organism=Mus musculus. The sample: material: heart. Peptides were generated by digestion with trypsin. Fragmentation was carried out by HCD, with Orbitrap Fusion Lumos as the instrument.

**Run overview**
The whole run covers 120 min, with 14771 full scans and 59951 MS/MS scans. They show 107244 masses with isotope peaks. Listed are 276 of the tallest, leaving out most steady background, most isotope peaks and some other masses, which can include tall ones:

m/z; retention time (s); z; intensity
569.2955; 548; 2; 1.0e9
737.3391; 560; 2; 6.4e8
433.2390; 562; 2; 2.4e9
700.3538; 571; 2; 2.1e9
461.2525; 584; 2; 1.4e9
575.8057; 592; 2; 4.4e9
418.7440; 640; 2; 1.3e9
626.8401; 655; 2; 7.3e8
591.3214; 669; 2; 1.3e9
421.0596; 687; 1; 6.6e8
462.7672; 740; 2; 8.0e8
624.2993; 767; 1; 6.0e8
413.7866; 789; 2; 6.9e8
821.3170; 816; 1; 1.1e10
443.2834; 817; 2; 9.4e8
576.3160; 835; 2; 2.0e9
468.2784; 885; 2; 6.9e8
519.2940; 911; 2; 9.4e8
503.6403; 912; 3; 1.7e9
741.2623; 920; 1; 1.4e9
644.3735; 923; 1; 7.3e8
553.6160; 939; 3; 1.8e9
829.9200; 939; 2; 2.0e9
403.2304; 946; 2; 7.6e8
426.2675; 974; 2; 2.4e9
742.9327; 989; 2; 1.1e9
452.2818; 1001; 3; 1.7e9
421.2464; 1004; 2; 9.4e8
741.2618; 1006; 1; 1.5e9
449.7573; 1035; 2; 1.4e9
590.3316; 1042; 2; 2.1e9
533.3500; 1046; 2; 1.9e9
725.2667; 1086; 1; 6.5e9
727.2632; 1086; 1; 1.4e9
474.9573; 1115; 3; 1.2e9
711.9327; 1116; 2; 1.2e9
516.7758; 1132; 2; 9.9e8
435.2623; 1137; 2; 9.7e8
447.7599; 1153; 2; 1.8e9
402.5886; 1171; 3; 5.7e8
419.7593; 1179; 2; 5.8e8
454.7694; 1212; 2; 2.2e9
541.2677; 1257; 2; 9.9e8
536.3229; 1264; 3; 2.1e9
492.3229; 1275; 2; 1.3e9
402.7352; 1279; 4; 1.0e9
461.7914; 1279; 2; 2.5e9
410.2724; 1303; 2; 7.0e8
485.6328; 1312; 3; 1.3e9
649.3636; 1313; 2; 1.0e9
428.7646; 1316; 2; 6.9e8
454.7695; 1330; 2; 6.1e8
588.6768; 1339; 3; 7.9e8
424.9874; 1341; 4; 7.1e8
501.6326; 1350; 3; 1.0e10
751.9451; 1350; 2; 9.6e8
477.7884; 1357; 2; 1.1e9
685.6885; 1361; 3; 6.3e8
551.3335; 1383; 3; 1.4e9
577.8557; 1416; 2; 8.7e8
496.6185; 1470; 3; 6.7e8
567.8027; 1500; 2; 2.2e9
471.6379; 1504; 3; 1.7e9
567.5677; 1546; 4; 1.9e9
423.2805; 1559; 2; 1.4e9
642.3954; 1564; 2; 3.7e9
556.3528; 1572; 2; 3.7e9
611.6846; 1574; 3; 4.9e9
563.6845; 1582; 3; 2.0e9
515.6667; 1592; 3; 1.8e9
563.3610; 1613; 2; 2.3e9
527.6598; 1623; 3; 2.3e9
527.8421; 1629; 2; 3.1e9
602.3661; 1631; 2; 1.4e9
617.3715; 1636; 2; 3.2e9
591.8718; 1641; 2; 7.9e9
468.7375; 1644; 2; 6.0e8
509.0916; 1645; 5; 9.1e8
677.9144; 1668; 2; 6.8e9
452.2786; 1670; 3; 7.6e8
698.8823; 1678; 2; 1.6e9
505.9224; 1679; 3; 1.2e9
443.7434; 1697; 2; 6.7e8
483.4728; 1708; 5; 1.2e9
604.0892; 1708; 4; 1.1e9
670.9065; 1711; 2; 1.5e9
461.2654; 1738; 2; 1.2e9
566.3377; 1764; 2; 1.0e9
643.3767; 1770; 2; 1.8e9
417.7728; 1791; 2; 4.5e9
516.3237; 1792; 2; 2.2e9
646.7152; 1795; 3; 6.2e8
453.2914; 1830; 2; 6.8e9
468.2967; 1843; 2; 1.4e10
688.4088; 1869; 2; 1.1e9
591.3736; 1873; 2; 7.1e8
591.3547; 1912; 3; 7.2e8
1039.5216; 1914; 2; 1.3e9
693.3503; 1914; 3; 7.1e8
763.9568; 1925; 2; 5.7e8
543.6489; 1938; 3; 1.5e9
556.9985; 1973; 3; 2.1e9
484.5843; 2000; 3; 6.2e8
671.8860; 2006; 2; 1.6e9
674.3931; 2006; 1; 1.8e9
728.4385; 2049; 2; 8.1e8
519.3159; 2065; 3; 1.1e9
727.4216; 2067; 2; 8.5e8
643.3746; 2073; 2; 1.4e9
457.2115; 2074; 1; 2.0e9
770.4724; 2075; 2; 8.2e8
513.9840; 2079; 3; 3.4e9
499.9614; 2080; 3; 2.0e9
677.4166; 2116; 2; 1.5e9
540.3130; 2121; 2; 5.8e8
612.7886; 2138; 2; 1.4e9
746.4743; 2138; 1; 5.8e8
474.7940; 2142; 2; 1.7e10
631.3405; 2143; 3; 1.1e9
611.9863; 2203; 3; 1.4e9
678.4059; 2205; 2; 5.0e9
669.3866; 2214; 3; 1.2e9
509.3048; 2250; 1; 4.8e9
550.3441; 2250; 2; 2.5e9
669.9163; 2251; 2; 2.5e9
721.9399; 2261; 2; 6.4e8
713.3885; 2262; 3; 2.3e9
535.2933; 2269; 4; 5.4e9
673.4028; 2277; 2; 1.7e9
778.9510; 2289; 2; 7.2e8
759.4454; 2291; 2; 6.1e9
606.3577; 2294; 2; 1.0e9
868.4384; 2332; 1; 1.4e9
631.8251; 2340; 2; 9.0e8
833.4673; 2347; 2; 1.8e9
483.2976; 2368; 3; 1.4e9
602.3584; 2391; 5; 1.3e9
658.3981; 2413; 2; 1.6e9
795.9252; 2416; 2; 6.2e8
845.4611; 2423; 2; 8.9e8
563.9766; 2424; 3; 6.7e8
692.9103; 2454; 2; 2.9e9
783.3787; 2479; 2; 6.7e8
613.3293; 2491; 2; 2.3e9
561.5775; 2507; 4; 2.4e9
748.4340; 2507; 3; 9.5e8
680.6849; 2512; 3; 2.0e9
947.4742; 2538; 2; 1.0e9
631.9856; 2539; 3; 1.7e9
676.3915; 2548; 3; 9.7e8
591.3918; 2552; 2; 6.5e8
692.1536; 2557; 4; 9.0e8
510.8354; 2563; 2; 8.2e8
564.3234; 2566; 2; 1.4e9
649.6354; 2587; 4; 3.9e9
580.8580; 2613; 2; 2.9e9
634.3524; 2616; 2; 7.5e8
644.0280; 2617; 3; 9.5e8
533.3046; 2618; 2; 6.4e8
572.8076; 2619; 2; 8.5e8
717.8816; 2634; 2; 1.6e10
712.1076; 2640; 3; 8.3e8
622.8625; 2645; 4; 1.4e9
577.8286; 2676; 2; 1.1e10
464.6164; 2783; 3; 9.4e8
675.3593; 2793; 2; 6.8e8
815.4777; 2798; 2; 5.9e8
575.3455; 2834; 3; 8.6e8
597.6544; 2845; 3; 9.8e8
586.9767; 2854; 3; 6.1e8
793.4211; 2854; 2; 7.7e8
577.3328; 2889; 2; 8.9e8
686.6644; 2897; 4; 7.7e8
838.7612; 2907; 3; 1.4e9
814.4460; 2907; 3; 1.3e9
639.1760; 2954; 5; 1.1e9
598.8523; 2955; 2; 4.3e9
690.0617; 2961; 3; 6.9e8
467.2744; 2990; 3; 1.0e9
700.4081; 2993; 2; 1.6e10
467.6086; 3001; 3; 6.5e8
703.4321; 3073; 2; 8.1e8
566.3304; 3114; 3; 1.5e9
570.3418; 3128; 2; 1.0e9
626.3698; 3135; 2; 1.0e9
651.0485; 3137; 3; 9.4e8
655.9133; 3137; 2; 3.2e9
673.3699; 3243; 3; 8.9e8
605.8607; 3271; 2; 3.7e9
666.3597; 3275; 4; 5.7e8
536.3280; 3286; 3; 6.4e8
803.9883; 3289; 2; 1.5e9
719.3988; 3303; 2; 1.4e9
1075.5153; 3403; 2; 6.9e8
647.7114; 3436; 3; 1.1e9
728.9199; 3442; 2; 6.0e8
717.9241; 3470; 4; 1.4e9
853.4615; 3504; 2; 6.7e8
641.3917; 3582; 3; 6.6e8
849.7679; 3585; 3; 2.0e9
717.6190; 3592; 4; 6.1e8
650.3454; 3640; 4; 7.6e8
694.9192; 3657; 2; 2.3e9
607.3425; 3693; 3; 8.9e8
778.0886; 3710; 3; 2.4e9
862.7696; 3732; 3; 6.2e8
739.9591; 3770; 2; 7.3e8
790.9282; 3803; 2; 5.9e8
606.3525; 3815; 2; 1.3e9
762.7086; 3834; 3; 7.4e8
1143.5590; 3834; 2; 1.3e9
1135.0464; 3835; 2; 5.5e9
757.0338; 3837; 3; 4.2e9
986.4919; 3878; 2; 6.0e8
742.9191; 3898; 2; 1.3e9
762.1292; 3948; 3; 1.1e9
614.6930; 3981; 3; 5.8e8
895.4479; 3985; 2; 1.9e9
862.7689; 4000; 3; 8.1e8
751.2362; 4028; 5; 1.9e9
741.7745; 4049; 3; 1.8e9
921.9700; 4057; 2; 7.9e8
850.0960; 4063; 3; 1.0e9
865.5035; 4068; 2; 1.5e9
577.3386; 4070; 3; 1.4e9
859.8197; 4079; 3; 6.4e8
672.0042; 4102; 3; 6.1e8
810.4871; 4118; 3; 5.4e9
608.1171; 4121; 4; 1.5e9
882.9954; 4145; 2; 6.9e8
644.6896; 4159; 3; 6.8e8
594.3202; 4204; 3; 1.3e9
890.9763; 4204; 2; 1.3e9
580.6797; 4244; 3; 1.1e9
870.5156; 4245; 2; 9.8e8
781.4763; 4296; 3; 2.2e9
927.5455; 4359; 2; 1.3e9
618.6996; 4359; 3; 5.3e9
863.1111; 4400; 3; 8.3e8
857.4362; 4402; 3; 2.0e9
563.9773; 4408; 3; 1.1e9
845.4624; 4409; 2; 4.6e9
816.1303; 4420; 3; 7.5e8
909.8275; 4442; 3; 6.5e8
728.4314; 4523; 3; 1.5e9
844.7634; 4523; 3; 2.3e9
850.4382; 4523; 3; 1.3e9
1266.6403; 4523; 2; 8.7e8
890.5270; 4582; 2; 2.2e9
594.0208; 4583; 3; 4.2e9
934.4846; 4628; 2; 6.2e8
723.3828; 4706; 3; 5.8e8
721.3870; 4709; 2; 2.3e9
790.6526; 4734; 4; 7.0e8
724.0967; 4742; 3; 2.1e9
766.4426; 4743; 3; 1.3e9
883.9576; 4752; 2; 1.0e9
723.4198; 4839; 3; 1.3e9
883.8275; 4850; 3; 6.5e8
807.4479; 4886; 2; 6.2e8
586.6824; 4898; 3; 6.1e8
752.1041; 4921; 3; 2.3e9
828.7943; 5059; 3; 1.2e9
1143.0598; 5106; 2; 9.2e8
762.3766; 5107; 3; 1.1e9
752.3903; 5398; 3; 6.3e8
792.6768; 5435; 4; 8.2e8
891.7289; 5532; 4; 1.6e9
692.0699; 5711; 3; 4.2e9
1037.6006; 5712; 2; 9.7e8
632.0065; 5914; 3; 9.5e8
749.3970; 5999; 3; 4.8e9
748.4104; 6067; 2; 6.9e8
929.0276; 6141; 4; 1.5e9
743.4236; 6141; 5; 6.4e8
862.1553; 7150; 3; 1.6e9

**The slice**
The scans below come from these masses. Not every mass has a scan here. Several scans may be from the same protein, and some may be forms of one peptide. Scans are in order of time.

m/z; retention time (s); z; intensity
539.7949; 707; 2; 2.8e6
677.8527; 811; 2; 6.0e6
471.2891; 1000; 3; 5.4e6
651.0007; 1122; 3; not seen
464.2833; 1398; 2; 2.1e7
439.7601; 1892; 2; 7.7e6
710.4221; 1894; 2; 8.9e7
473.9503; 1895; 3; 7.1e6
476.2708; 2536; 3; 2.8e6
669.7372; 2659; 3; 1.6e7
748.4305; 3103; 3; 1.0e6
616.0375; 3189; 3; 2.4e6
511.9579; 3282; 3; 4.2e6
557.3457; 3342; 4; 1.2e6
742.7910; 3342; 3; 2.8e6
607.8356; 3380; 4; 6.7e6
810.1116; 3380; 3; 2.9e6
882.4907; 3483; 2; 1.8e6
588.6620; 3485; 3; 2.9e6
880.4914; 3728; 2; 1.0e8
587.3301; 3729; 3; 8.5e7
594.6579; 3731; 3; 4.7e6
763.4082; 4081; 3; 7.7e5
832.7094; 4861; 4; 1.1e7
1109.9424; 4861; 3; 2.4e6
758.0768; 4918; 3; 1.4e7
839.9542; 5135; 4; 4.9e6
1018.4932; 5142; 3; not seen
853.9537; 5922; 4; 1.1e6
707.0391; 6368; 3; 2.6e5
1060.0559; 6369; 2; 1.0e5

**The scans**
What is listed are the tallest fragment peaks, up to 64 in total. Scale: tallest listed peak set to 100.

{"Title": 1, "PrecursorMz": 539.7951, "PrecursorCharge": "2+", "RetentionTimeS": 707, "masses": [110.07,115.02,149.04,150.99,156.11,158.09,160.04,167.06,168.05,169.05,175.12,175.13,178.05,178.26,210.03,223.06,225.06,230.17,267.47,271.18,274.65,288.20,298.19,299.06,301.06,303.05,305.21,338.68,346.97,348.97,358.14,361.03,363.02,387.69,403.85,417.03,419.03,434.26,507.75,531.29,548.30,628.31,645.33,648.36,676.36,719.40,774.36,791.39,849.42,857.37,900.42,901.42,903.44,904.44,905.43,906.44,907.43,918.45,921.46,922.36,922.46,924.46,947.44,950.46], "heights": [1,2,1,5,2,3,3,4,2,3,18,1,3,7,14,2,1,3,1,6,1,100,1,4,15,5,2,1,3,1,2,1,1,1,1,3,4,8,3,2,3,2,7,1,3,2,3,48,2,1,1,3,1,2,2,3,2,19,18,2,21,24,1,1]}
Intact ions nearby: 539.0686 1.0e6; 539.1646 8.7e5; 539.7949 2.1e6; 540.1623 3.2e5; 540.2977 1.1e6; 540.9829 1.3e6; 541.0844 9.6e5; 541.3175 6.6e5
Fragment matches: 175.12 = y1 +R; 288.20 = y2 +I; 531.29 = y4 +EN; 645.33 = y6 +GG; 434.26 = b1 +[TMTpro]-E; 548.30 = b3 +GG; 791.39 = b5 +EN; 158.09 = y1-NH3; 271.18 = y2-NH3; 628.31 = y6-NH3; 774.36 = b5-NH3; 358.14 = int GGEN; 305.21 = cleaved tag
Suggested sequence: [TMTpro]-EGGENIR
Confidence: low, 60%
Lower-ranked matches: other - low, 40%
Protein: NEDD4-like E3 ubiquitin-protein ligase WWP2 (Wwp2, Q9DBH0), if the peptide is right

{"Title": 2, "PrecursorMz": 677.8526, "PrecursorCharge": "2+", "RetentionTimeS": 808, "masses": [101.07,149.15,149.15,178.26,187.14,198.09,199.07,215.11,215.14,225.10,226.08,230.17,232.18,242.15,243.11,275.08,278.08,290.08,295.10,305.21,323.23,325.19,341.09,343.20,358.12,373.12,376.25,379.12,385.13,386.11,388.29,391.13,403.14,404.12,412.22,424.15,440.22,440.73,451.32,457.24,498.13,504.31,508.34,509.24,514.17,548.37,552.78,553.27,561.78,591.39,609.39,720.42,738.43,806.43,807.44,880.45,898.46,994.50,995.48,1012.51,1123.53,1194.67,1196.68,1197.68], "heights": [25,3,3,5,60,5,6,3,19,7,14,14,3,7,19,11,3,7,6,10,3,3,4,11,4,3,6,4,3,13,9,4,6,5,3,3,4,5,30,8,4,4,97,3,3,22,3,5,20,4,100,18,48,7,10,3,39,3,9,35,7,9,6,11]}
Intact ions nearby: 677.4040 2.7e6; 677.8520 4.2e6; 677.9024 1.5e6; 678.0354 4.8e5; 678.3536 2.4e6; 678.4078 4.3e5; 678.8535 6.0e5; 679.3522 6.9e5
Fragment matches: 451.32 = y1 +K[TMTpro]; 508.34 = y2 +G; 609.39 = y3 +T; 738.43 = y4 +E; 898.46 = y5 +C[Carbamidomethyl]; 1012.51 = y6 +N; 215.14 = b2 +TL; 343.20 = b3 +Q; 457.24 = b4 +N; 720.42 = y4-H2O; 880.45 = y5-H2O; 440.73 = y5-H2O^2; 994.50 = y6-H2O; 995.48 = y6-NH3; 1123.53 = y7-NH3; 561.78 = y7-H2O^2; 325.19 = b3-H2O; 440.22 = b4-NH3; 187.14 = a2; 215.11 = int QN-CO; 242.15 = int LQ; 243.11 = int QN; 275.08 = int NC[Carbamidomethyl]; 290.08 = int C[Carbamidomethyl]E; 373.12 = int C[Carbamidomethyl]ET-H2O; 386.11 = int NC[Carbamidomethyl]E-H2O; 391.13 = int C[Carbamidomethyl]ET; 403.14 = int QNC[Carbamidomethyl]; 404.12 = int NC[Carbamidomethyl]E; 101.07 = immonium Q; 305.21 = cleaved tag
Suggested sequence: TLQNC[Carbamidomethyl]ETGK[TMTpro]
Confidence: high, 99%
Lower-ranked matches: nothing close
Protein: ADP-ribose glycohydrolase MACROD1 (Macrod1, Q922B1)

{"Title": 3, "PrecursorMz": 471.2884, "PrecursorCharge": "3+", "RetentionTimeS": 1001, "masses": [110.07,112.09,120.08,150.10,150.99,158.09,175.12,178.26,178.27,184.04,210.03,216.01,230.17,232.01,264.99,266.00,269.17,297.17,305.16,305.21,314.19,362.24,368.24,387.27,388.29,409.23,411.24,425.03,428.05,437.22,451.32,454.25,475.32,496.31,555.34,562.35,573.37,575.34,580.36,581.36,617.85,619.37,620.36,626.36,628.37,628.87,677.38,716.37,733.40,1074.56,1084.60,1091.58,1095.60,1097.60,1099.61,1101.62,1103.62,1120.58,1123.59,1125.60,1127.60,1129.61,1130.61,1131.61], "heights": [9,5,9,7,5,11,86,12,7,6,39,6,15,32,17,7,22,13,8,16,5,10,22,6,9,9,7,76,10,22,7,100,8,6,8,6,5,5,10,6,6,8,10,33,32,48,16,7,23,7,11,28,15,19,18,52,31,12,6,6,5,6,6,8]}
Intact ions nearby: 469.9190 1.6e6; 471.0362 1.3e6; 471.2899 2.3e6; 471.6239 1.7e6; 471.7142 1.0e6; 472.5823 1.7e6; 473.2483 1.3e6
Fragment matches: 175.12 = y1 +R; 368.24 = y3^2 +K[TMTpro]Q; 362.24 = b1 +[TMTpro]-G; 475.32 = b2 +L; 562.35 = b3 +S; 677.38 = b4 +D; 555.34 = b5^2 +K[TMTpro]; 619.37 = b6^2 +Q; 158.09 = y1-NH3; 112.09 = immonium R-NH3; 305.21 = cleaved tag
Suggested sequence: [TMTpro]-GLSDK[TMTpro]QR
Confidence: high, 99%
Lower-ranked matches: nothing close
Protein: ADP-ribose glycohydrolase MACROD1 (Macrod1, Q922B1)

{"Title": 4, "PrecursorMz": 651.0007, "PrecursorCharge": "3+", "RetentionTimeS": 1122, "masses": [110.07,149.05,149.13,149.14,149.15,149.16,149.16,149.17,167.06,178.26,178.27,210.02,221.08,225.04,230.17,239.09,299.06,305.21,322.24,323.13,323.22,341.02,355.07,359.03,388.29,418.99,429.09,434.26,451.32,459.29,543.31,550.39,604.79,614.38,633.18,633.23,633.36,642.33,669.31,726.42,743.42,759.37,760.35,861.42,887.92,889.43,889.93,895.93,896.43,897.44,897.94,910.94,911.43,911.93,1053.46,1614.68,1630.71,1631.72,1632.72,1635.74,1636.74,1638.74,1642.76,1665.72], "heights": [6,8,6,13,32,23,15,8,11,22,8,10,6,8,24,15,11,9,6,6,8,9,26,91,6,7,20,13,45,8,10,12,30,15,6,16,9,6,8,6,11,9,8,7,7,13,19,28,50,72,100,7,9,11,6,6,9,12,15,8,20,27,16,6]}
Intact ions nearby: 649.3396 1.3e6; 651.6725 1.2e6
Fragment matches: 451.32 = y1 +K[TMTpro]; 614.38 = y2 +Y; 743.42 = y3 +E; 759.37 = y10^2; 434.26 = b1 +[TMTpro]-E; 604.79 = b8^2; 669.31 = b9^2 +E; 642.33 = y8-H2O^2; 305.21 = cleaved tag
Suggested sequence: [TMTpro]-ESEASREDEYK[TMTpro]
Confidence: fairly high, 90%
Lower-ranked matches: nothing close
Protein: Protein phosphatase 1 regulatory subunit 12A (Ppp1r12a, Q9DBR7)

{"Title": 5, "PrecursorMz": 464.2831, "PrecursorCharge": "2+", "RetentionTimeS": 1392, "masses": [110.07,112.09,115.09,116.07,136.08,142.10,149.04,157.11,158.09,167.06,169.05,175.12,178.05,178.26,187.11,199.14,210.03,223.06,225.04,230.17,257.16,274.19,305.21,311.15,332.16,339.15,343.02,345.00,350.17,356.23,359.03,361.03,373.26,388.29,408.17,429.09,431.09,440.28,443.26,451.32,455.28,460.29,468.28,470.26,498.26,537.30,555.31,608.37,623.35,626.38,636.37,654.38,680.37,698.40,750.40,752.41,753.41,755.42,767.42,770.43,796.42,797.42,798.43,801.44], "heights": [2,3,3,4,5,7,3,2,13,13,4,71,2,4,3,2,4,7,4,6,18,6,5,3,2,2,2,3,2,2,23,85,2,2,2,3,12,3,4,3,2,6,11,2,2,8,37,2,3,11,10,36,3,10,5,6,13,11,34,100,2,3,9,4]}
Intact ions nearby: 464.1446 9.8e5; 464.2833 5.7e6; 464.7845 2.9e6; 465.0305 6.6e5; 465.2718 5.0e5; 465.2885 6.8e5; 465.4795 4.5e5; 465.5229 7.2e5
Fragment matches: no assignments
Suggested sequence: no peptide assigned

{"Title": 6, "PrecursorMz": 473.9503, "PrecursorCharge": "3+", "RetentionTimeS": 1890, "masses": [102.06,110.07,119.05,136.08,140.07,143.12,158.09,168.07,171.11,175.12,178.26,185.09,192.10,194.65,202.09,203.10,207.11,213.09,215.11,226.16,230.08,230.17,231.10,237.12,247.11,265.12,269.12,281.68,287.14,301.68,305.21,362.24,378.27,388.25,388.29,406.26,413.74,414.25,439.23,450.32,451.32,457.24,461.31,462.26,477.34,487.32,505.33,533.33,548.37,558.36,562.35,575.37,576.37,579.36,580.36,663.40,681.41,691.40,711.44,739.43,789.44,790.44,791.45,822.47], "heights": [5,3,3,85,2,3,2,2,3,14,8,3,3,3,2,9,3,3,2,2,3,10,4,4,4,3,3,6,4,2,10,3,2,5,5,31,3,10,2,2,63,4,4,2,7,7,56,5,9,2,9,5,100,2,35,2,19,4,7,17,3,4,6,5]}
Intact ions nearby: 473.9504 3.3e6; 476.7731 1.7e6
Fragment matches: 451.32 = y1 +K[TMTpro]; 226.16 = y1^2; 580.36 = y2 +E; 681.41 = y3 +T; 406.26 = b1 +[TMTpro]-T; 505.33 = b2 +V; 576.37 = b3 +A; 739.43 = b4 +Y; 562.35 = y2-H2O; 281.68 = y2-H2O^2; 663.40 = y3-H2O; 413.74 = y4-H2O^2; 487.32 = b2-H2O; 558.36 = b3-H2O; 822.47 = b5-H2O; 378.27 = a1; 477.34 = a2; 548.37 = a3; 711.44 = a4; 143.12 = int VA-CO; 171.11 = int VA; 203.10 = int TE-CO; 213.09 = int TE-H2O; 231.10 = int TE; 237.12 = int YT-CO; 247.11 = int YT-H2O; 265.12 = int YT; 102.06 = immonium E; 136.08 = immonium Y; 305.21 = cleaved tag
Suggested sequence: [TMTpro]-TVAYTEK[TMTpro]
Confidence: high, 98%
Lower-ranked matches: nothing close
Protein: Protein disulfide-isomerase A3 (Pdia3, P27773)

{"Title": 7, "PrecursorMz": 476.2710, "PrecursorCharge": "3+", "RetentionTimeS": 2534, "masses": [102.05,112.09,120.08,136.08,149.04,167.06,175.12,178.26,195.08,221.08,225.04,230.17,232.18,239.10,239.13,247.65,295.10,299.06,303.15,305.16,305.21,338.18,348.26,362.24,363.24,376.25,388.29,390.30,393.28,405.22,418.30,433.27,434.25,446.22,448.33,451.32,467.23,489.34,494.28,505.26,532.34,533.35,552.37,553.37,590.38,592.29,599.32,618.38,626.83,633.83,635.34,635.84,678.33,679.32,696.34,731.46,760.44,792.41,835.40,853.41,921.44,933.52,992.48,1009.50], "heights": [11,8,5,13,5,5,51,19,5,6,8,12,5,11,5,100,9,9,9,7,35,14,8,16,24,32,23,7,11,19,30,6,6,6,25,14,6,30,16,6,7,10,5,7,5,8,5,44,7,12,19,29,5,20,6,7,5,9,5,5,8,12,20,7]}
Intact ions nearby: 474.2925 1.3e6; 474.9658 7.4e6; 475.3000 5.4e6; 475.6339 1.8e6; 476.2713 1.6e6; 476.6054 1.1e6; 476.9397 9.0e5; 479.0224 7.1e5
Fragment matches: 175.12 = y1 +R; 494.28 = y3 +YR; 247.65 = y3^2; 305.16 = y4^2 +D; 696.34 = y5 +S; 405.22 = y6^2 +L; 1009.50 = y8 +AE; 505.26 = y8^2; 418.30 = b1 +[TMTpro]-L; 489.34 = b2 +A; 618.38 = b3 +E; 731.46 = b4 +L; 933.52 = b6 +SD; 239.13 = y3-NH3^2; 592.29 = y4-NH3; 678.33 = y5-H2O; 679.32 = y5-NH3; 792.41 = y6-NH3; 921.44 = y7-NH3; 992.48 = y8-NH3; 390.30 = a1; 590.38 = a3; 102.05 = immonium E; 112.09 = immonium R-NH3; 136.08 = immonium Y; 305.21 = cleaved tag
Suggested sequence: [TMTpro]-LAELSDYRR
Confidence: high, 99%
Lower-ranked matches: nothing close
Protein: RNA-binding protein 14 (Rbm14, Q8C2Q3)

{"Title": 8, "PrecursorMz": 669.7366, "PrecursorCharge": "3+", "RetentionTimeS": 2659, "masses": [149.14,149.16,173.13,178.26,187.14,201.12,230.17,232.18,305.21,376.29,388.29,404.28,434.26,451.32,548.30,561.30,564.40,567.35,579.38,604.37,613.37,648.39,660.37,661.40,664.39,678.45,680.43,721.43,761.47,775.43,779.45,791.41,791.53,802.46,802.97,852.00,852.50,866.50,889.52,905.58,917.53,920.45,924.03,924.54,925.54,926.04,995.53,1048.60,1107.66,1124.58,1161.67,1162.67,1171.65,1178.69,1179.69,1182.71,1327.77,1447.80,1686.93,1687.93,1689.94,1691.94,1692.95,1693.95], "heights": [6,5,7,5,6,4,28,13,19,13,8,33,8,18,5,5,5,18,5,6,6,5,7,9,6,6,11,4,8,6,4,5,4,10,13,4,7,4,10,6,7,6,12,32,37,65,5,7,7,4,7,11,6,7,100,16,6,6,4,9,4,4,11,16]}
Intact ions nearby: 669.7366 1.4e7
Fragment matches: 451.32 = y1 +K[TMTpro]; 1327.77 = y6; 664.39 = y6^2; 802.46 = y8^2 +YI; 404.28 = b1 +[TMTpro]-V; 567.35 = b2 +Y; 680.43 = b3 +I; 866.50 = b5 +GE; 995.53 = b6 +E; 1124.58 = b7 +E; 376.29 = a1; 305.21 = cleaved tag; 802.97 = y8^2 isotope
Suggested sequence: [TMTpro]-VYIGEEEK[TMTpro]K[TMTpro]
Confidence: high, 99%
Lower-ranked matches: nothing close
Protein: Phosphatidylinositol 5-phosphate 4-kinase type-2 gamma (Pip4k2c, Q91XU3)

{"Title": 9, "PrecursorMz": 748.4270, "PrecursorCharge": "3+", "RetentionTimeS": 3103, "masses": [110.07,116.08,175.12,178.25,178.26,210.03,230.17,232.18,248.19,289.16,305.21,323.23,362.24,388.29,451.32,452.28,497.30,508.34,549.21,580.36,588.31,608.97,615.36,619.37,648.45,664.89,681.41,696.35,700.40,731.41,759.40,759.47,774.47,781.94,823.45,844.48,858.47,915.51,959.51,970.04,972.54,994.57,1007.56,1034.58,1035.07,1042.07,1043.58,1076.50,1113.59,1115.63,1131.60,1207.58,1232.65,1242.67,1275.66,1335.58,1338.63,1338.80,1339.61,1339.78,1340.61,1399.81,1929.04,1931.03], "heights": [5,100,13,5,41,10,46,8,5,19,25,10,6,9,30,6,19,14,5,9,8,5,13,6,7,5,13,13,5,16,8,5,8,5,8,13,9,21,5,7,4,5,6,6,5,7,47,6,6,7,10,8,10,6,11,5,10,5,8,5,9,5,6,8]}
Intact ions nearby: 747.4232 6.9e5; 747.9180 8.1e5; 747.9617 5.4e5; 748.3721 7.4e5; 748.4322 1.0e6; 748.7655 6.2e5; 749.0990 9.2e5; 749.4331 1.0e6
Relative to scan 6, the neutral mass is about 823.43 Da heavier. Shared peaks include that scan's y1, y2 and y3. Shifted by that mass: that scan's b3 to 1399.81 (b7 here).
Fragment matches: 451.32 = y1 +K[TMTpro]; 580.36 = y2 +E; 681.41 = y3 +T; 844.48 = y4 +Y; 915.51 = y5 +A; 1115.63 = y7 +TV; 774.47 = y8^2 +K[TMTpro]; 452.28 = b1 +[TMTpro]-F; 696.35 = b3 +ED; 615.36 = b5^2 +K[TMTpro]T; 664.89 = b6^2 +V; 1399.81 = b7 +A; 700.40 = b7^2; 781.94 = b8^2 +Y; 823.45 = b9-H2O^2; 305.21 = cleaved tag
Suggested sequence: [TMTpro]-FEDK[TMTpro]TVAYTEK[TMTpro]
Confidence: fairly high, 90%
Lower-ranked matches: nothing close
Protein: Protein disulfide-isomerase A3 (Pdia3, P27773)

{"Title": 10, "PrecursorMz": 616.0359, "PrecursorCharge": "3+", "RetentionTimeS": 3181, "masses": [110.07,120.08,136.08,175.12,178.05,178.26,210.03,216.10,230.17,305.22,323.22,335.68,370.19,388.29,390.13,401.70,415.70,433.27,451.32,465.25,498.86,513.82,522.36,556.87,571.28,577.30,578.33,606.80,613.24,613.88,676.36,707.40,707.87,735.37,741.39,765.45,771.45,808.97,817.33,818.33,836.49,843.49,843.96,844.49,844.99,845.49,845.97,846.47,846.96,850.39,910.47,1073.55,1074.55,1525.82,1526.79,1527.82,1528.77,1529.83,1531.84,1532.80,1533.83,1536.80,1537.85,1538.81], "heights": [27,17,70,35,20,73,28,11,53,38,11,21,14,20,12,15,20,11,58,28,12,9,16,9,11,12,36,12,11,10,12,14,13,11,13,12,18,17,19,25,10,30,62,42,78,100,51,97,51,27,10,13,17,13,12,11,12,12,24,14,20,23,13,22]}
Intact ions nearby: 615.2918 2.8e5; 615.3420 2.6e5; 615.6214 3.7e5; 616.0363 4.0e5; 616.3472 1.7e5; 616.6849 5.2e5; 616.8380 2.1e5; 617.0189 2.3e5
Fragment matches: 451.32 = y1 +K[TMTpro]; 498.86 = y3^2 +LK[TMTpro]; 613.88 = y5^2 +DD; 735.37 = b3 +[TMTpro]-WED; 850.39 = b4 +D; 305.22 = cleaved tag
Suggested sequence: [TMTpro]-WEDDLK[TMTpro]K[TMTpro]
Confidence: fairly high, 90%
Lower-ranked matches: nothing close
Protein: Protein phosphatase 1 regulatory subunit 12A (Ppp1r12a, Q9DBR7)

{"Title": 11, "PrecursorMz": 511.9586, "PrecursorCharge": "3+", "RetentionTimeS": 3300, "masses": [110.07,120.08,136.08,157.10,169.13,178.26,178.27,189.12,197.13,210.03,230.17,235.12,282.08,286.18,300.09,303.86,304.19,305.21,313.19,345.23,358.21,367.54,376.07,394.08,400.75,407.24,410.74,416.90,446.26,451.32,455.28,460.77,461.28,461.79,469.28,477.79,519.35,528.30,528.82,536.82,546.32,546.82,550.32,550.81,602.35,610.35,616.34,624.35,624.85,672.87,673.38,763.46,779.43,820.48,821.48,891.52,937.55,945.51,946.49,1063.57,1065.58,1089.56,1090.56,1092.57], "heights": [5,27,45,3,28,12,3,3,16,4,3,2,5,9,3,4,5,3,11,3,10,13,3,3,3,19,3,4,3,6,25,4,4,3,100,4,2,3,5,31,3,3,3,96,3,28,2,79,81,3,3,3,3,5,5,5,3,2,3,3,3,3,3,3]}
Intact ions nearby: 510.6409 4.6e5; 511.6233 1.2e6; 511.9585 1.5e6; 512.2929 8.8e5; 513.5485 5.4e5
Fragment matches: 189.12 = y2 +VA; 286.18 = y3 +P; 400.75 = b4^2; 937.55 = b5 +H; 469.28 = b5^2; 550.81 = b6^2 +Y; 624.35 = b7^2 +F; 672.87 = b8^2 +P; 460.77 = b5-NH3^2; 169.13 = int PV-CO; 197.13 = int PV; 235.12 = int PH; 110.07 = immonium H; 120.08 = immonium F; 136.08 = immonium Y; 305.21 = cleaved tag; 624.85 = b7^2 isotope; 673.38 = b8^2 isotope
Suggested sequence: [TMTpro]-ERLPHYFPVA picked at isotope +1
Confidence: fairly high, 95%
Lower-ranked matches: nothing close
Protein: ADP-ribose glycohydrolase MACROD1 (Macrod1, Q922B1)

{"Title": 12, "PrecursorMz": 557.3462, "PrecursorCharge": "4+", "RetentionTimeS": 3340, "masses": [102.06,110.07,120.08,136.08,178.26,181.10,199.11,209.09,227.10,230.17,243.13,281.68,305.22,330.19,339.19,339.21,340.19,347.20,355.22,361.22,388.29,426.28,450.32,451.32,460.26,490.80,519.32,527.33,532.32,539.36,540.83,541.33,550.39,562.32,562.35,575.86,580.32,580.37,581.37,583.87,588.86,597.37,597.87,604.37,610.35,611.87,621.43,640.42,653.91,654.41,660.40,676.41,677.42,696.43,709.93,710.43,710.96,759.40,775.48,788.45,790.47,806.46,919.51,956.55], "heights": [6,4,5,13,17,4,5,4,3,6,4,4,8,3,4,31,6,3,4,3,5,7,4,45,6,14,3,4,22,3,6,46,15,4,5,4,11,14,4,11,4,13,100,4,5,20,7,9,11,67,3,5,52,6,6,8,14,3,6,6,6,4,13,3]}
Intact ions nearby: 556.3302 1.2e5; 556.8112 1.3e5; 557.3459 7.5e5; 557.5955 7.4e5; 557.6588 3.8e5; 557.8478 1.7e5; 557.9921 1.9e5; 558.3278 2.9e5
Fragment matches: 451.32 = y1 +K[TMTpro]; 677.42 = y3 +PE; 339.21 = y3^2; 806.46 = y4 +E; 426.28 = b2^2 +[TMTpro]-NK[TMTpro]; 490.80 = b3^2 +E; 541.33 = b4^2 +T; 597.87 = b5^2 +L; 654.41 = b6^2 +I; 710.96 = b7^2 +I; 775.48 = b8^2 +E; 562.35 = y2-H2O; 281.68 = y2-H2O^2; 788.45 = y4-H2O; 532.32 = b4-H2O^2; 588.86 = b5-H2O^2; 199.11 = int EP-CO; 209.09 = int EP-H2O; 227.10 = int EP; 243.13 = int IE; 340.19 = int IEP; 102.06 = immonium E; 305.22 = cleaved tag
Suggested sequence: [TMTpro]-NK[TMTpro]ETLIIEPEK[TMTpro]
Confidence: high, 99%
Lower-ranked matches: nothing close
Protein: Protein phosphatase 1 regulatory subunit 12A (Ppp1r12a, Q9DBR7)

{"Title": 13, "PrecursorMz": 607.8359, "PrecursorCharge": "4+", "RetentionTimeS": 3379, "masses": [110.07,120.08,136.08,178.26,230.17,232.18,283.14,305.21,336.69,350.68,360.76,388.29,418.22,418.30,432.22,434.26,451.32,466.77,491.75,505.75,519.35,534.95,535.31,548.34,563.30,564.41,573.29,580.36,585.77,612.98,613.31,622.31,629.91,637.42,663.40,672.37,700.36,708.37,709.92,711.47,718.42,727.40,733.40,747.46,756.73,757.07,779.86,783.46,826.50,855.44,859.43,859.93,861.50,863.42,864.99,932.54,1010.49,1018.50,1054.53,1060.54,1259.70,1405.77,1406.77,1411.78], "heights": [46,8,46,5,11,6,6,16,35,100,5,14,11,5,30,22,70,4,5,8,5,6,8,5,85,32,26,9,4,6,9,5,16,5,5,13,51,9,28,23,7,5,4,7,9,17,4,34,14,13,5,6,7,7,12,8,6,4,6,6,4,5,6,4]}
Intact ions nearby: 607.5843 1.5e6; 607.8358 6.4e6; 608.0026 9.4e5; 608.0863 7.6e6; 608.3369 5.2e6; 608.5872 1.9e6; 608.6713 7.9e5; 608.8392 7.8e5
Fragment matches: 451.32 = y1 +K[TMTpro]; 564.41 = y2 +I; 711.47 = y3 +F; 826.50 = y4 +D; 629.91 = y5^2 +K[TMTpro]; 709.92 = y6^2 +C[Carbamidomethyl]; 783.46 = y7^2 +F; 864.99 = y8^2 +Y; 434.26 = b1 +[TMTpro]-E; 563.30 = b2 +E; 700.36 = b3 +H; 350.68 = b3^2; 863.42 = b4 +Y; 432.22 = b4^2; 1010.49 = b5 +F; 505.75 = b5^2; 585.77 = b6^2 +C[Carbamidomethyl]; 534.95 = b7^3 +K[TMTpro]; 859.43 = b8^2 +D; 573.29 = b8^3; 622.31 = b9^3 +F; 535.31 = a2; 672.37 = a3; 548.34 = int K[TMTpro]D; 708.37 = int C[Carbamidomethyl]K[TMTpro]D; 855.44 = int FC[Carbamidomethyl]K[TMTpro]D; 110.07 = immonium H; 120.08 = immonium F; 136.08 = immonium Y; 305.21 = cleaved tag; 859.93 = b8^2 isotope
Suggested sequence: [TMTpro]-EEHYFC[Carbamidomethyl]K[TMTpro]DFIK[TMTpro]
Confidence: high, 99%
Lower-ranked matches: nothing close
Protein: ADP-ribose glycohydrolase MACROD1 (Macrod1, Q922B1)

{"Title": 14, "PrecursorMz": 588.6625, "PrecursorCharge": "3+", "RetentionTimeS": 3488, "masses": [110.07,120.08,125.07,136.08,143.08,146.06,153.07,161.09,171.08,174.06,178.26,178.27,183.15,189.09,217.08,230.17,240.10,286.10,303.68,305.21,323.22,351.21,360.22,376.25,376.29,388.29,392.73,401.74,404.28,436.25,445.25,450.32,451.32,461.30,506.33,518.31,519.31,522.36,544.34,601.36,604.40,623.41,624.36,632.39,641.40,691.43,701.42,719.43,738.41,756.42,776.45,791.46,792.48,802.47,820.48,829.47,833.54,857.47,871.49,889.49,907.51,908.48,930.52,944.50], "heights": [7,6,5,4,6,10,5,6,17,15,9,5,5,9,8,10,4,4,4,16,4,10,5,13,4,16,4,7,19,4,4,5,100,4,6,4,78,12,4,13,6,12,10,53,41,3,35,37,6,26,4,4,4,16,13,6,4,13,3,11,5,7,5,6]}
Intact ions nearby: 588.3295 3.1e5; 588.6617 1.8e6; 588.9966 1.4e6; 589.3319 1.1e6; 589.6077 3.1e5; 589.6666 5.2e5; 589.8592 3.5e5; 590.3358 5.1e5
Fragment matches: 451.32 = y1 +K[TMTpro]; 641.40 = y2 +W[Trp->Kynurenin]; 756.42 = y3 +D; 857.47 = y4 +T; 944.50 = y5 +S; 404.28 = b1 +[TMTpro]-V; 519.31 = b2 +D; 632.39 = b3 +L; 719.43 = b4 +S; 820.48 = b5 +T; 907.51 = b6 +S; 624.36 = y2-NH3; 738.41 = y3-H2O; 701.42 = b4-H2O; 802.47 = b5-H2O; 889.49 = b6-H2O; 376.29 = a1; 604.40 = a3; 691.43 = a4; 792.48 = a5; 161.09 = int ST-CO; 171.08 = int ST-H2O; 189.09 = int ST; 217.08 = int TD; 305.21 = cleaved tag
Suggested sequence: [TMTpro]-VDLSTSTDW[Trp->Kynurenin]K[TMTpro]
Confidence: fairly high, 90%
Lower-ranked matches: nothing close
Protein: ADP-ribose glycohydrolase MACROD1 (Macrod1, Q922B1)

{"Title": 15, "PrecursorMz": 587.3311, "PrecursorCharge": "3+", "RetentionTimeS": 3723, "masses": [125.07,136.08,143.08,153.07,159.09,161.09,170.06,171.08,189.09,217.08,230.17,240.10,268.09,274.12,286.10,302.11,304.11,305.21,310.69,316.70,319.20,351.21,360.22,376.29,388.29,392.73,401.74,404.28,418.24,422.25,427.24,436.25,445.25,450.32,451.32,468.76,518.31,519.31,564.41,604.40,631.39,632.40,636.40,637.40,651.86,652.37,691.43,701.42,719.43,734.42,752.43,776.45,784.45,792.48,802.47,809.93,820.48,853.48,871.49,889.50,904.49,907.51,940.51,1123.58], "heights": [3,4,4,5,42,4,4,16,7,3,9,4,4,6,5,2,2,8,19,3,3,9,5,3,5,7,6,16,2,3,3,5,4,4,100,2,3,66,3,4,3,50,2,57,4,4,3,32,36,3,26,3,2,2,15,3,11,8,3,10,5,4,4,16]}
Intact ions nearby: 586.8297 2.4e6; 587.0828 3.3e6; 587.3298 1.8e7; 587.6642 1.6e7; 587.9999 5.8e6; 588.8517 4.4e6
Against scan 14, this peptide measures about 3.99 Da lighter. Shared peaks include scan 14's b1, b2, b3, b4, b5, b6 and y1. Shifted by that mass: that scan's y2 to 637.40, y3 to 752.43, y4 to 853.48, y5 to 940.51.
Fragment matches: 451.32 = y1 +K[TMTpro]; 637.40 = y2 +W; 319.20 = y2^2; 752.43 = y3 +D; 853.48 = y4 +T; 427.24 = y4^2; 940.51 = y5 +S; 404.28 = b1 +[TMTpro]-V; 519.31 = b2 +D; 632.40 = b3 +L; 719.43 = b4 +S; 820.48 = b5 +T; 907.51 = b6 +S; 1123.58 = b8 +TD; 310.69 = y2-NH3^2; 734.42 = y3-H2O; 418.24 = y4-H2O^2; 701.42 = b4-H2O; 802.47 = b5-H2O; 889.50 = b6-H2O; 376.29 = a1; 604.40 = a3; 691.43 = a4; 792.48 = a5; 161.09 = int ST-CO; 171.08 = int ST-H2O; 189.09 = int ST; 217.08 = int TD; 274.12 = int DW-CO; 286.10 = int STD-H2O; 302.11 = int DW; 304.11 = int STD; 159.09 = immonium W; 305.21 = cleaved tag
Suggested sequence: [TMTpro]-VDLSTSTDWK[TMTpro]
Confidence: high, 99%
Lower-ranked matches: nothing close
Protein: ADP-ribose glycohydrolase MACROD1 (Macrod1, Q922B1)

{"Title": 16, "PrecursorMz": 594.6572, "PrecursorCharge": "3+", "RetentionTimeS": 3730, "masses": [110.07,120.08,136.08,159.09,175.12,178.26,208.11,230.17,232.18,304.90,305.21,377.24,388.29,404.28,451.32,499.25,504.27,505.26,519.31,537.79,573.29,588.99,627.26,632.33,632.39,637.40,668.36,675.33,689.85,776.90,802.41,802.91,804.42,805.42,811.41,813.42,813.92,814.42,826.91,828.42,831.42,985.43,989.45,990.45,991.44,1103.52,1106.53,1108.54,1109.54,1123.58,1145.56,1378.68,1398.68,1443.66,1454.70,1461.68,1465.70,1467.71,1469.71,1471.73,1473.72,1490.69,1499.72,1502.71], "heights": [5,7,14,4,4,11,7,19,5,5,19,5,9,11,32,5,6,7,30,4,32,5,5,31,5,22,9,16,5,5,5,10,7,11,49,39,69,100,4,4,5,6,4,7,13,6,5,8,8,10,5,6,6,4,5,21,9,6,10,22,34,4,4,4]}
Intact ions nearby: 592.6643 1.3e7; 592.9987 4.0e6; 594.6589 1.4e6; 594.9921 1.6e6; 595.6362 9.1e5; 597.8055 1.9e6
Against scan 15, the neutral mass is about 21.98 Da heavier. The peaks in common include that scan's b1, b2, b3, y1 and y2. Moved by the same mass: that scan's b8 to 1145.56.
Fragment matches: 451.32 = y1 +K[TMTpro]; 637.40 = y2 +W; 632.33 = y8^2; 1378.68 = y9 +D; 689.85 = y9^2; 404.28 = b1 +[TMTpro]-V; 519.31 = b2 +D; 632.39 = b3 +L; 1145.56 = b8; 588.99 = prec-NH3^3; 159.09 = immonium W; 305.21 = cleaved tag
Suggested sequence: [TMTpro]-VDLSTSTDWK[TMTpro] and a sodium ion in place of a proton (+21.982 Da), position not fixed by the fragments
Confidence: fairly high, 90%
Lower-ranked matches: nothing close
Protein: ADP-ribose glycohydrolase MACROD1 (Macrod1, Q922B1)

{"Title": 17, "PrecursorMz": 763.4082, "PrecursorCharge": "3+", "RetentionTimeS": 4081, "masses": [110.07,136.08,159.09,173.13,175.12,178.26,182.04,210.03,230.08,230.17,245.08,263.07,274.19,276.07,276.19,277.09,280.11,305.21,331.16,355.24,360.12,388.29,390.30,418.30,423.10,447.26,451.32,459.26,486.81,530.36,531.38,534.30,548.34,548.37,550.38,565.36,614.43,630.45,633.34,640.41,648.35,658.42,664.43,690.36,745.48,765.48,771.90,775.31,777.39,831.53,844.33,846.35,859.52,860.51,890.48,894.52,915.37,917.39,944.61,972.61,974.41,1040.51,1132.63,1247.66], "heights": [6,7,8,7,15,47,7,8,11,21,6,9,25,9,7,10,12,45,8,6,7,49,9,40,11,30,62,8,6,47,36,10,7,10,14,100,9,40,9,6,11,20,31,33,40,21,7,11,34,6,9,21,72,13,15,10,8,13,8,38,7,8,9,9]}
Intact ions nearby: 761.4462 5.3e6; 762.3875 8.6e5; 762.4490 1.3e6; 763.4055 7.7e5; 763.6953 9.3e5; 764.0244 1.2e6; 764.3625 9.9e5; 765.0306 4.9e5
Fragment matches: 451.32 = y1 +K[TMTpro]; 565.36 = y2 +N; 664.43 = y3 +V; 765.48 = y4 +T; 894.52 = y5 +E; 418.30 = b1 +[TMTpro]-I; 531.38 = b2 +L; 630.45 = b3 +V; 745.48 = b4 +D; 859.52 = b5 +N; 972.61 = b6 +L; 1132.63 = b7 +C[Carbamidomethyl]; 1247.66 = b8 +D; 548.34 = y2-NH3; 390.30 = a1; 831.53 = a5; 944.61 = a6; 230.08 = int DN; 263.07 = int DM[Oxidation]; 276.07 = int C[Carbamidomethyl]D; 277.09 = int M[Oxidation]E; 423.10 = int C[Carbamidomethyl]DM[Oxidation]; 305.21 = cleaved tag
Suggested sequence: [TMTpro]-ILVDNLC[Carbamidomethyl]DM[Oxidation]ETVNK[TMTpro]
Confidence: high, 99%
Lower-ranked matches: nothing close
Protein: Protein phosphatase 1 regulatory subunit 12A (Ppp1r12a, Q9DBR7)

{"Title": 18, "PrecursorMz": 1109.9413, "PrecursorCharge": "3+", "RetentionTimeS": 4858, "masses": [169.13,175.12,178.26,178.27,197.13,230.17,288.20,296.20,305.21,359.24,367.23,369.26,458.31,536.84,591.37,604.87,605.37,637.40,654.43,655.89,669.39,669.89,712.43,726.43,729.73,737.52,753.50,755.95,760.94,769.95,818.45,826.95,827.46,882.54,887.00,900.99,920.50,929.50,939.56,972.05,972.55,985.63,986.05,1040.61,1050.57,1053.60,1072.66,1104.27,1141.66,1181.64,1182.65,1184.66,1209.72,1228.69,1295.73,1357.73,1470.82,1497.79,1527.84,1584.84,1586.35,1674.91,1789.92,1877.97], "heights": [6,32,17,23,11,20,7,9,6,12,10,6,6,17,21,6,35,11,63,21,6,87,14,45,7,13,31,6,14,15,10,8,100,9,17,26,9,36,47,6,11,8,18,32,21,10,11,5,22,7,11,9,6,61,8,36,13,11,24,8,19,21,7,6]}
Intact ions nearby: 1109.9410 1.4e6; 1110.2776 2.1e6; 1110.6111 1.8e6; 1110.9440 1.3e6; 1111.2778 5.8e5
Fragment matches: 175.12 = y1 +R; 288.20 = y2 +I; 359.24 = y3 +A; 458.31 = y4 +V; 654.43 = y6 +PV; 753.50 = y7 +V; 882.54 = y8 +E; 939.56 = y9 +G; 1040.61 = y10 +T; 1141.66 = y11 +T; 1228.69 = y12 +S; 1357.73 = y13 +E; 1470.82 = y14 +L; 1527.84 = y15 +G; 1674.91 = y16 +F; 1789.92 = y17 +D; 737.52 = b1 +[TMTpro]-K[TMTpro]; 369.26 = b1^2; 985.63 = b3 +TF; 1072.66 = b4 +S; 536.84 = b4^2; 1209.72 = b5 +H; 605.37 = b5^2; 669.89 = b6^2 +E; 726.43 = b7^2 +L; 769.95 = b8^2 +S; 827.46 = b9^2 +D; 900.99 = b10^2 +F; 929.50 = b11^2 +G; 986.05 = b12^2 +L; 1050.57 = b13^2 +E; 637.40 = y6-NH3; 760.94 = b8-H2O^2; 818.45 = b9-H2O^2; 920.50 = b11-H2O^2; 1104.27 = prec-NH3^3; 169.13 = int VP-CO; 197.13 = int VP; 296.20 = int VPV; 367.23 = int PVVA; 305.21 = cleaved tag
Suggested sequence: [TMTpro]-K[TMTpro]TFSHELSDFGLESTTGEVPVVAIR
Confidence: high, 99%
Lower-ranked matches: nothing close
Protein: Protein disulfide-isomerase A3 (Pdia3, P27773)

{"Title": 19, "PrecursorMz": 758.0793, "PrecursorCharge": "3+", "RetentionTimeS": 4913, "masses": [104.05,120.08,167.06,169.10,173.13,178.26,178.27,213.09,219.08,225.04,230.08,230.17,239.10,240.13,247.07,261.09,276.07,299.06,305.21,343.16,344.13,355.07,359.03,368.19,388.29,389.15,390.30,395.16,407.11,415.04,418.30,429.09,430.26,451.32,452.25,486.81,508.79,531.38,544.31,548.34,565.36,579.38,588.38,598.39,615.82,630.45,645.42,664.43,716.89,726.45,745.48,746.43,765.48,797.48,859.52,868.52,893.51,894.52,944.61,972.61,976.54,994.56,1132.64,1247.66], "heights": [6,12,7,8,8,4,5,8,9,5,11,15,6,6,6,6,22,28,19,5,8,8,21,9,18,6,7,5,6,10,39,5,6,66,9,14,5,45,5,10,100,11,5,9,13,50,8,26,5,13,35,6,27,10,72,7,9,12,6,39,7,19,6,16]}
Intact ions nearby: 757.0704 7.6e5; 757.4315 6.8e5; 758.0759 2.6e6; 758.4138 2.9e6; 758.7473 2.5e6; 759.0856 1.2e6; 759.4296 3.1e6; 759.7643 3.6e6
Compared with scan 17, the neutral mass is about 15.99 Da lighter. Recurring here: scan 17's b6, b7, b8, y1, y2, y3, y4 and y5.
Fragment matches: 451.32 = y1 +K[TMTpro]; 565.36 = y2 +N; 664.43 = y3 +V; 765.48 = y4 +T; 894.52 = y5 +E; 418.30 = b1 +[TMTpro]-I; 531.38 = b2 +L; 630.45 = b3 +V; 745.48 = b4 +D; 859.52 = b5 +N; 972.61 = b6 +L; 1132.64 = b7 +C[Carbamidomethyl]; 1247.66 = b8 +D; 548.34 = y2-NH3; 390.30 = a1; 944.61 = a6; 219.08 = int DM-CO; 230.08 = int DN; 247.07 = int DM; 261.09 = int ME; 276.07 = int C[Carbamidomethyl]D; 343.16 = int DNL; 389.15 = int LC[Carbamidomethyl]D; 407.11 = int C[Carbamidomethyl]DM; 104.05 = immonium M; 305.21 = cleaved tag
Suggested sequence: [TMTpro]-ILVDNLC[Carbamidomethyl]DMETVNK[TMTpro]
Confidence: high, 99%
Lower-ranked matches: nothing close
Protein: Protein phosphatase 1 regulatory subunit 12A (Ppp1r12a, Q9DBR7)

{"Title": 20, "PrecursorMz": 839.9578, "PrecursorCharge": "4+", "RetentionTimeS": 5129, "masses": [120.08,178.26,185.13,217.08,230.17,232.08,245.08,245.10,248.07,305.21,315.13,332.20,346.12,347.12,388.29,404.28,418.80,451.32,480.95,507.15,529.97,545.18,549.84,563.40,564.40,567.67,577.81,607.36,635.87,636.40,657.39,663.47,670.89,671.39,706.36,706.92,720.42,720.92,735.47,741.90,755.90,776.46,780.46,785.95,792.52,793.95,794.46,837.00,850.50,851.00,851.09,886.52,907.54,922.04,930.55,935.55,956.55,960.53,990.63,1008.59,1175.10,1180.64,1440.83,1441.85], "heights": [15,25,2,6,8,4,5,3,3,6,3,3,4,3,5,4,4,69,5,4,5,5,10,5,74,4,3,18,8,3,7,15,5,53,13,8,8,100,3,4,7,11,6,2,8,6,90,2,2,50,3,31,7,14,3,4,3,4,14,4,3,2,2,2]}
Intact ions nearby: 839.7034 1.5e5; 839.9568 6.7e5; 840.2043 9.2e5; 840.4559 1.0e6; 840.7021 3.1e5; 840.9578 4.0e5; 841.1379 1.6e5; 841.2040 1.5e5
Fragment matches: 451.32 = y1 +K[TMTpro]; 564.40 = y2 +L; 663.47 = y3 +V; 792.52 = y4 +E; 907.54 = y5 +D; 1008.59 = y6 +T; 1180.64 = y8 +GD; 404.28 = b1 +[TMTpro]-V; 418.80 = b2^2 +K[TMTpro]; 549.84 = b4^2 +FD; 607.36 = b5^2 +D; 635.87 = b6^2 +G; 671.39 = b7^2 +A; 1440.83 = b8 +V; 720.92 = b8^2; 794.46 = b9^2 +F; 851.00 = b10^2 +L; 886.52 = b11^2 +A; 922.04 = b12^2 +A; 1175.10 = b17^2; 185.13 = int LA; 217.08 = int DT; 232.08 = int AC[Carbamidomethyl]; 245.08 = int DE; 248.07 = int C[Carbamidomethyl]S; 332.20 = int FLA; 346.12 = int TDE; 347.12 = int SSGD; 120.08 = immonium F; 305.21 = cleaved tag; 1441.85 = b8 isotope
Suggested sequence: [TMTpro]-VK[TMTpro]FDDGAVFLAAC[Carbamidomethyl]SSGDTDEVLK[TMTpro]
Confidence: fairly high, 90%
Lower-ranked matches: nothing close
Protein: Protein phosphatase 1 regulatory subunit 12A (Ppp1r12a, Q9DBR7)

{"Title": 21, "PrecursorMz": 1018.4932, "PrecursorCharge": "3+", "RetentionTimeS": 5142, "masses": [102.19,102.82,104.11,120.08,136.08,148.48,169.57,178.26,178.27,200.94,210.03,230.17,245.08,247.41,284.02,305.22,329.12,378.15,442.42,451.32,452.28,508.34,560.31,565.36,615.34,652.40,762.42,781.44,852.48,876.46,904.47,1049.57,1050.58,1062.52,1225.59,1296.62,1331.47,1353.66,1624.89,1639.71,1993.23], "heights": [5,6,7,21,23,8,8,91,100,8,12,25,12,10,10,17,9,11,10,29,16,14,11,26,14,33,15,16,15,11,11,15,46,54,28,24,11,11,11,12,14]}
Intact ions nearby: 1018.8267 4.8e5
Fragment matches: 451.32 = y1 +K[TMTpro]; 508.34 = y2 +G; 565.36 = y3 +G; 652.40 = y4 +S; 781.44 = y5 +E; 852.48 = y6 +A; 1050.58 = y8 +PT; 452.28 = b1 +[TMTpro]-F; 615.34 = b2 +Y; 762.42 = b3 +F; 876.46 = b4 +N; 1062.52 = b6 +GE; 1225.59 = b7 +Y; 1296.62 = b8 +A; 245.08 = int DE; 120.08 = immonium F; 136.08 = immonium Y; 305.22 = cleaved tag
Suggested sequence: [TMTpro]-FYFNGEYAGFDEMQPTAESGGK[TMTpro]
Confidence: high, 99%
Lower-ranked matches: nothing close
Protein: Phosphoserine phosphatase (Psph, Q99LS3)

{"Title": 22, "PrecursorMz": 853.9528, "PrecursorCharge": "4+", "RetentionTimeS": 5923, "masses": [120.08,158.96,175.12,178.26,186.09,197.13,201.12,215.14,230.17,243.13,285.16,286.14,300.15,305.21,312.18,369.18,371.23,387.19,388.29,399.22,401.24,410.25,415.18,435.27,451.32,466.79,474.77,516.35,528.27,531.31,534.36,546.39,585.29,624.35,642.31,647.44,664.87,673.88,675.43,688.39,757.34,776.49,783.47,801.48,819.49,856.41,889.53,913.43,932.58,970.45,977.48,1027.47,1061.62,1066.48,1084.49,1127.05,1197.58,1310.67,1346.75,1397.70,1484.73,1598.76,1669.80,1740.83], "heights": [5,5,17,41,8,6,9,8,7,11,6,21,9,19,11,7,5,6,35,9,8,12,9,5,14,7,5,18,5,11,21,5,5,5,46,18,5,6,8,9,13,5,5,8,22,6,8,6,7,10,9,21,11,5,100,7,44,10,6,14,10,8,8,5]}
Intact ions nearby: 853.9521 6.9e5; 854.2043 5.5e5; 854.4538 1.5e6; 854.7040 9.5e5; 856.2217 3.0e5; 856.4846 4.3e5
Fragment matches: 175.12 = y1 +R; 312.18 = y2 +H; 585.29 = y4 +C[Carbamidomethyl]I; 642.31 = y5 +G; 757.34 = y6 +D; 856.41 = y7 +V; 913.43 = y8 +G; 970.45 = y9 +G; 1027.47 = y10 +G; 1084.49 = y11 +G; 1197.58 = y12 +L; 1310.67 = y13 +L; 1397.70 = y14 +S; 1484.73 = y15 +S; 1598.76 = y16 +N; 1669.80 = y17 +A; 1740.83 = y18 +A; 977.48 = y20^2 +VN; 1127.05 = y23^2 +DAI; 286.14 = b3 +GDI; 387.19 = b4 +T; 819.49 = b5 +K[TMTpro]; 410.25 = b5^2; 932.58 = b6 +L; 466.79 = b6^2; 1061.62 = b7 +E; 531.31 = b7^2; 1346.75 = b10 +VDA; 673.88 = b10^2; 1066.48 = y11-H2O; 369.18 = b4-H2O; 801.48 = b5-H2O; 401.24 = b5-H2O^2; 664.87 = b10-H2O^2; 186.09 = int NA; 197.13 = int IT-H2O; 201.12 = int SL; 215.14 = int IT; 243.13 = int LE; 285.16 = int VNA; 300.15 = int DAI; 371.23 = int SLLG; 399.22 = int VDAI; 415.18 = int EVDA; 516.35 = int TK[TMTpro]-H2O; 534.36 = int TK[TMTpro]; 546.39 = int K[TMTpro]L; 647.44 = int ITK[TMTpro]; 675.43 = int K[TMTpro]LE; 776.49 = int TK[TMTpro]LE; 305.21 = cleaved tag
Suggested sequence: GDITK[TMTpro]LEVDAIVNAANSSLLGGGGVDGC[Carbamidomethyl]IHR
Confidence: high, 99%
Lower-ranked matches: nothing close
Protein: ADP-ribose glycohydrolase MACROD1 (Macrod1, Q922B1)

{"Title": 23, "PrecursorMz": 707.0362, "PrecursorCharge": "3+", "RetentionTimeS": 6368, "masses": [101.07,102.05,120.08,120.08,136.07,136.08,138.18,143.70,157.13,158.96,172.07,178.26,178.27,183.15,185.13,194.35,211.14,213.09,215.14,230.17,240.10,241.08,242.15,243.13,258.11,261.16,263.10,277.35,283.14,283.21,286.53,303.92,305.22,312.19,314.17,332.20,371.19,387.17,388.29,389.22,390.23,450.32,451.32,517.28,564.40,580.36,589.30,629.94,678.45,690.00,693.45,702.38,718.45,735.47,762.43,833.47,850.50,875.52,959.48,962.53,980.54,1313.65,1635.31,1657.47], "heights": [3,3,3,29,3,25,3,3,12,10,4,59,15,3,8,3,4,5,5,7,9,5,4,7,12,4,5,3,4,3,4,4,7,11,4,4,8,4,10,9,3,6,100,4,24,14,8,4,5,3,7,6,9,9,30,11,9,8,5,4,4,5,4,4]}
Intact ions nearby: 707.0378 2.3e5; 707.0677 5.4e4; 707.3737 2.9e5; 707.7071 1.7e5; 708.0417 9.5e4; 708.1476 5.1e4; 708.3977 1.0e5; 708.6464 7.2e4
Fragment matches: 451.32 = y1 +K[TMTpro]; 564.40 = y2 +L; 678.45 = y3 +N; 735.47 = y4 +G; 850.50 = y5 +D; 185.13 = b2 +AL; 314.17 = b3 +E; 589.30 = b5 +QF; 702.38 = b6 +L; 959.48 = b8 +QE; 718.45 = y4-NH3; 833.47 = y5-NH3; 980.54 = y6-NH3; 157.13 = a2; 172.07 = int GN; 215.14 = int LE-CO; 240.10 = int EQ-H2O; 242.15 = int LQ; 243.13 = int LE; 258.11 = int EQ; 263.10 = int FD; 371.19 = int LEQ; 389.22 = int QFL; 101.07 = immonium Q; 102.05 = immonium E; 120.08 = immonium F; 136.08 = immonium Y; 305.22 = cleaved tag
Suggested sequence: ALEQFLQEYFDGNLK[TMTpro]
Confidence: fairly high, 90%
Lower-ranked matches: nothing close
Protein: Protein disulfide-isomerase A3 (Pdia3, P27773)

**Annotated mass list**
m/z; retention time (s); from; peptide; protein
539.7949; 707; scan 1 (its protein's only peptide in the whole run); [TMTpro]-EGGENIR (uncertain); Wwp2, if the peptide is right (rests on one peptide)
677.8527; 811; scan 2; TLQNC[Carbamidomethyl]ETGK[TMTpro]; Macrod1
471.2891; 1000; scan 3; [TMTpro]-GLSDK[TMTpro]QR; Macrod1
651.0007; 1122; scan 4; [TMTpro]-ESEASREDEYK[TMTpro]; Ppp1r12a
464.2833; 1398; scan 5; unassigned; -
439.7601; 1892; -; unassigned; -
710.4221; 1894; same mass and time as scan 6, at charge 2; [TMTpro]-TVAYTEK[TMTpro]; Pdia3
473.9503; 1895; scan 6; [TMTpro]-TVAYTEK[TMTpro]; Pdia3
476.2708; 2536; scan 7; [TMTpro]-LAELSDYRR; Rbm14
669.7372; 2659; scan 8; [TMTpro]-VYIGEEEK[TMTpro]K[TMTpro]; Pip4k2c
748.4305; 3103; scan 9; [TMTpro]-FEDK[TMTpro]TVAYTEK[TMTpro]; Pdia3
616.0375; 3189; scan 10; [TMTpro]-WEDDLK[TMTpro]K[TMTpro]; Ppp1r12a
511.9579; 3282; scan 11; [TMTpro]-ERLPHYFPVA picked at isotope +1; Macrod1
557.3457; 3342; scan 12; [TMTpro]-NK[TMTpro]ETLIIEPEK[TMTpro]; Ppp1r12a
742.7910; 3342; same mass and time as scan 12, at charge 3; [TMTpro]-NK[TMTpro]ETLIIEPEK[TMTpro]; Ppp1r12a
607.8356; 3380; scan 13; [TMTpro]-EEHYFC[Carbamidomethyl]K[TMTpro]DFIK[TMTpro]; Macrod1
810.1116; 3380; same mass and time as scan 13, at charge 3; [TMTpro]-EEHYFC[Carbamidomethyl]K[TMTpro]DFIK[TMTpro]; Macrod1
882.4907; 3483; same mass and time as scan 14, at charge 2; [TMTpro]-VDLSTSTDW[Trp->Kynurenin]K[TMTpro]; Macrod1
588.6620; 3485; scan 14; [TMTpro]-VDLSTSTDW[Trp->Kynurenin]K[TMTpro]; Macrod1
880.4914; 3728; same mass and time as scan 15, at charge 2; [TMTpro]-VDLSTSTDWK[TMTpro]; Macrod1
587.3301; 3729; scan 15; [TMTpro]-VDLSTSTDWK[TMTpro]; Macrod1
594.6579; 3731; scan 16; [TMTpro]-VDLSTSTDWK[TMTpro] with a sodium ion in place of a proton (+21.982 Da); the site is not settled; Macrod1
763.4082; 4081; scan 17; [TMTpro]-ILVDNLC[Carbamidomethyl]DM[Oxidation]ETVNK[TMTpro]; Ppp1r12a
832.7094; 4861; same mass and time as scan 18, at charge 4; [TMTpro]-K[TMTpro]TFSHELSDFGLESTTGEVPVVAIR; Pdia3
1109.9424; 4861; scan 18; [TMTpro]-K[TMTpro]TFSHELSDFGLESTTGEVPVVAIR; Pdia3
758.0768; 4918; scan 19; [TMTpro]-ILVDNLC[Carbamidomethyl]DMETVNK[TMTpro]; Ppp1r12a
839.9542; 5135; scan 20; [TMTpro]-VK[TMTpro]FDDGAVFLAAC[Carbamidomethyl]SSGDTDEVLK[TMTpro]; Ppp1r12a
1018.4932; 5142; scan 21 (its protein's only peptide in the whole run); [TMTpro]-FYFNGEYAGFDEMQPTAESGGK[TMTpro]; Psph (rests on one peptide)
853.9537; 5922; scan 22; GDITK[TMTpro]LEVDAIVNAANSSLLGGGGVDGC[Carbamidomethyl]IHR; Macrod1
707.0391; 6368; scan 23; ALEQFLQEYFDGNLK[TMTpro]; Pdia3
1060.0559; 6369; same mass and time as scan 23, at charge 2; ALEQFLQEYFDGNLK[TMTpro]; Pdia3

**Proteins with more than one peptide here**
- Scans 2, 3, 11, 13, 14, 15, 16 and 22: 6 peptides of ADP-ribose glycohydrolase MACROD1 (Macrod1, Q922B1). These scans cover residues 85-94, 102-119, 157-187, 199-207 and 314-323 of its 323 residues.
- Scans 4, 10, 12, 17, 19 and 20: 5 peptides of Protein phosphatase 1 regulatory subunit 12A (Ppp1r12a, Q9DBR7). These scans cover residues 36-58, 250-263, 319-329, 533-539 and 743-753 of its 1029 residues.
- Scans 6, 9, 18 and 23: 4 peptides of Protein disulfide-isomerase A3 (Pdia3, P27773). These scans cover residues 215-225, 305-329 and 348-362 of its 505 residues.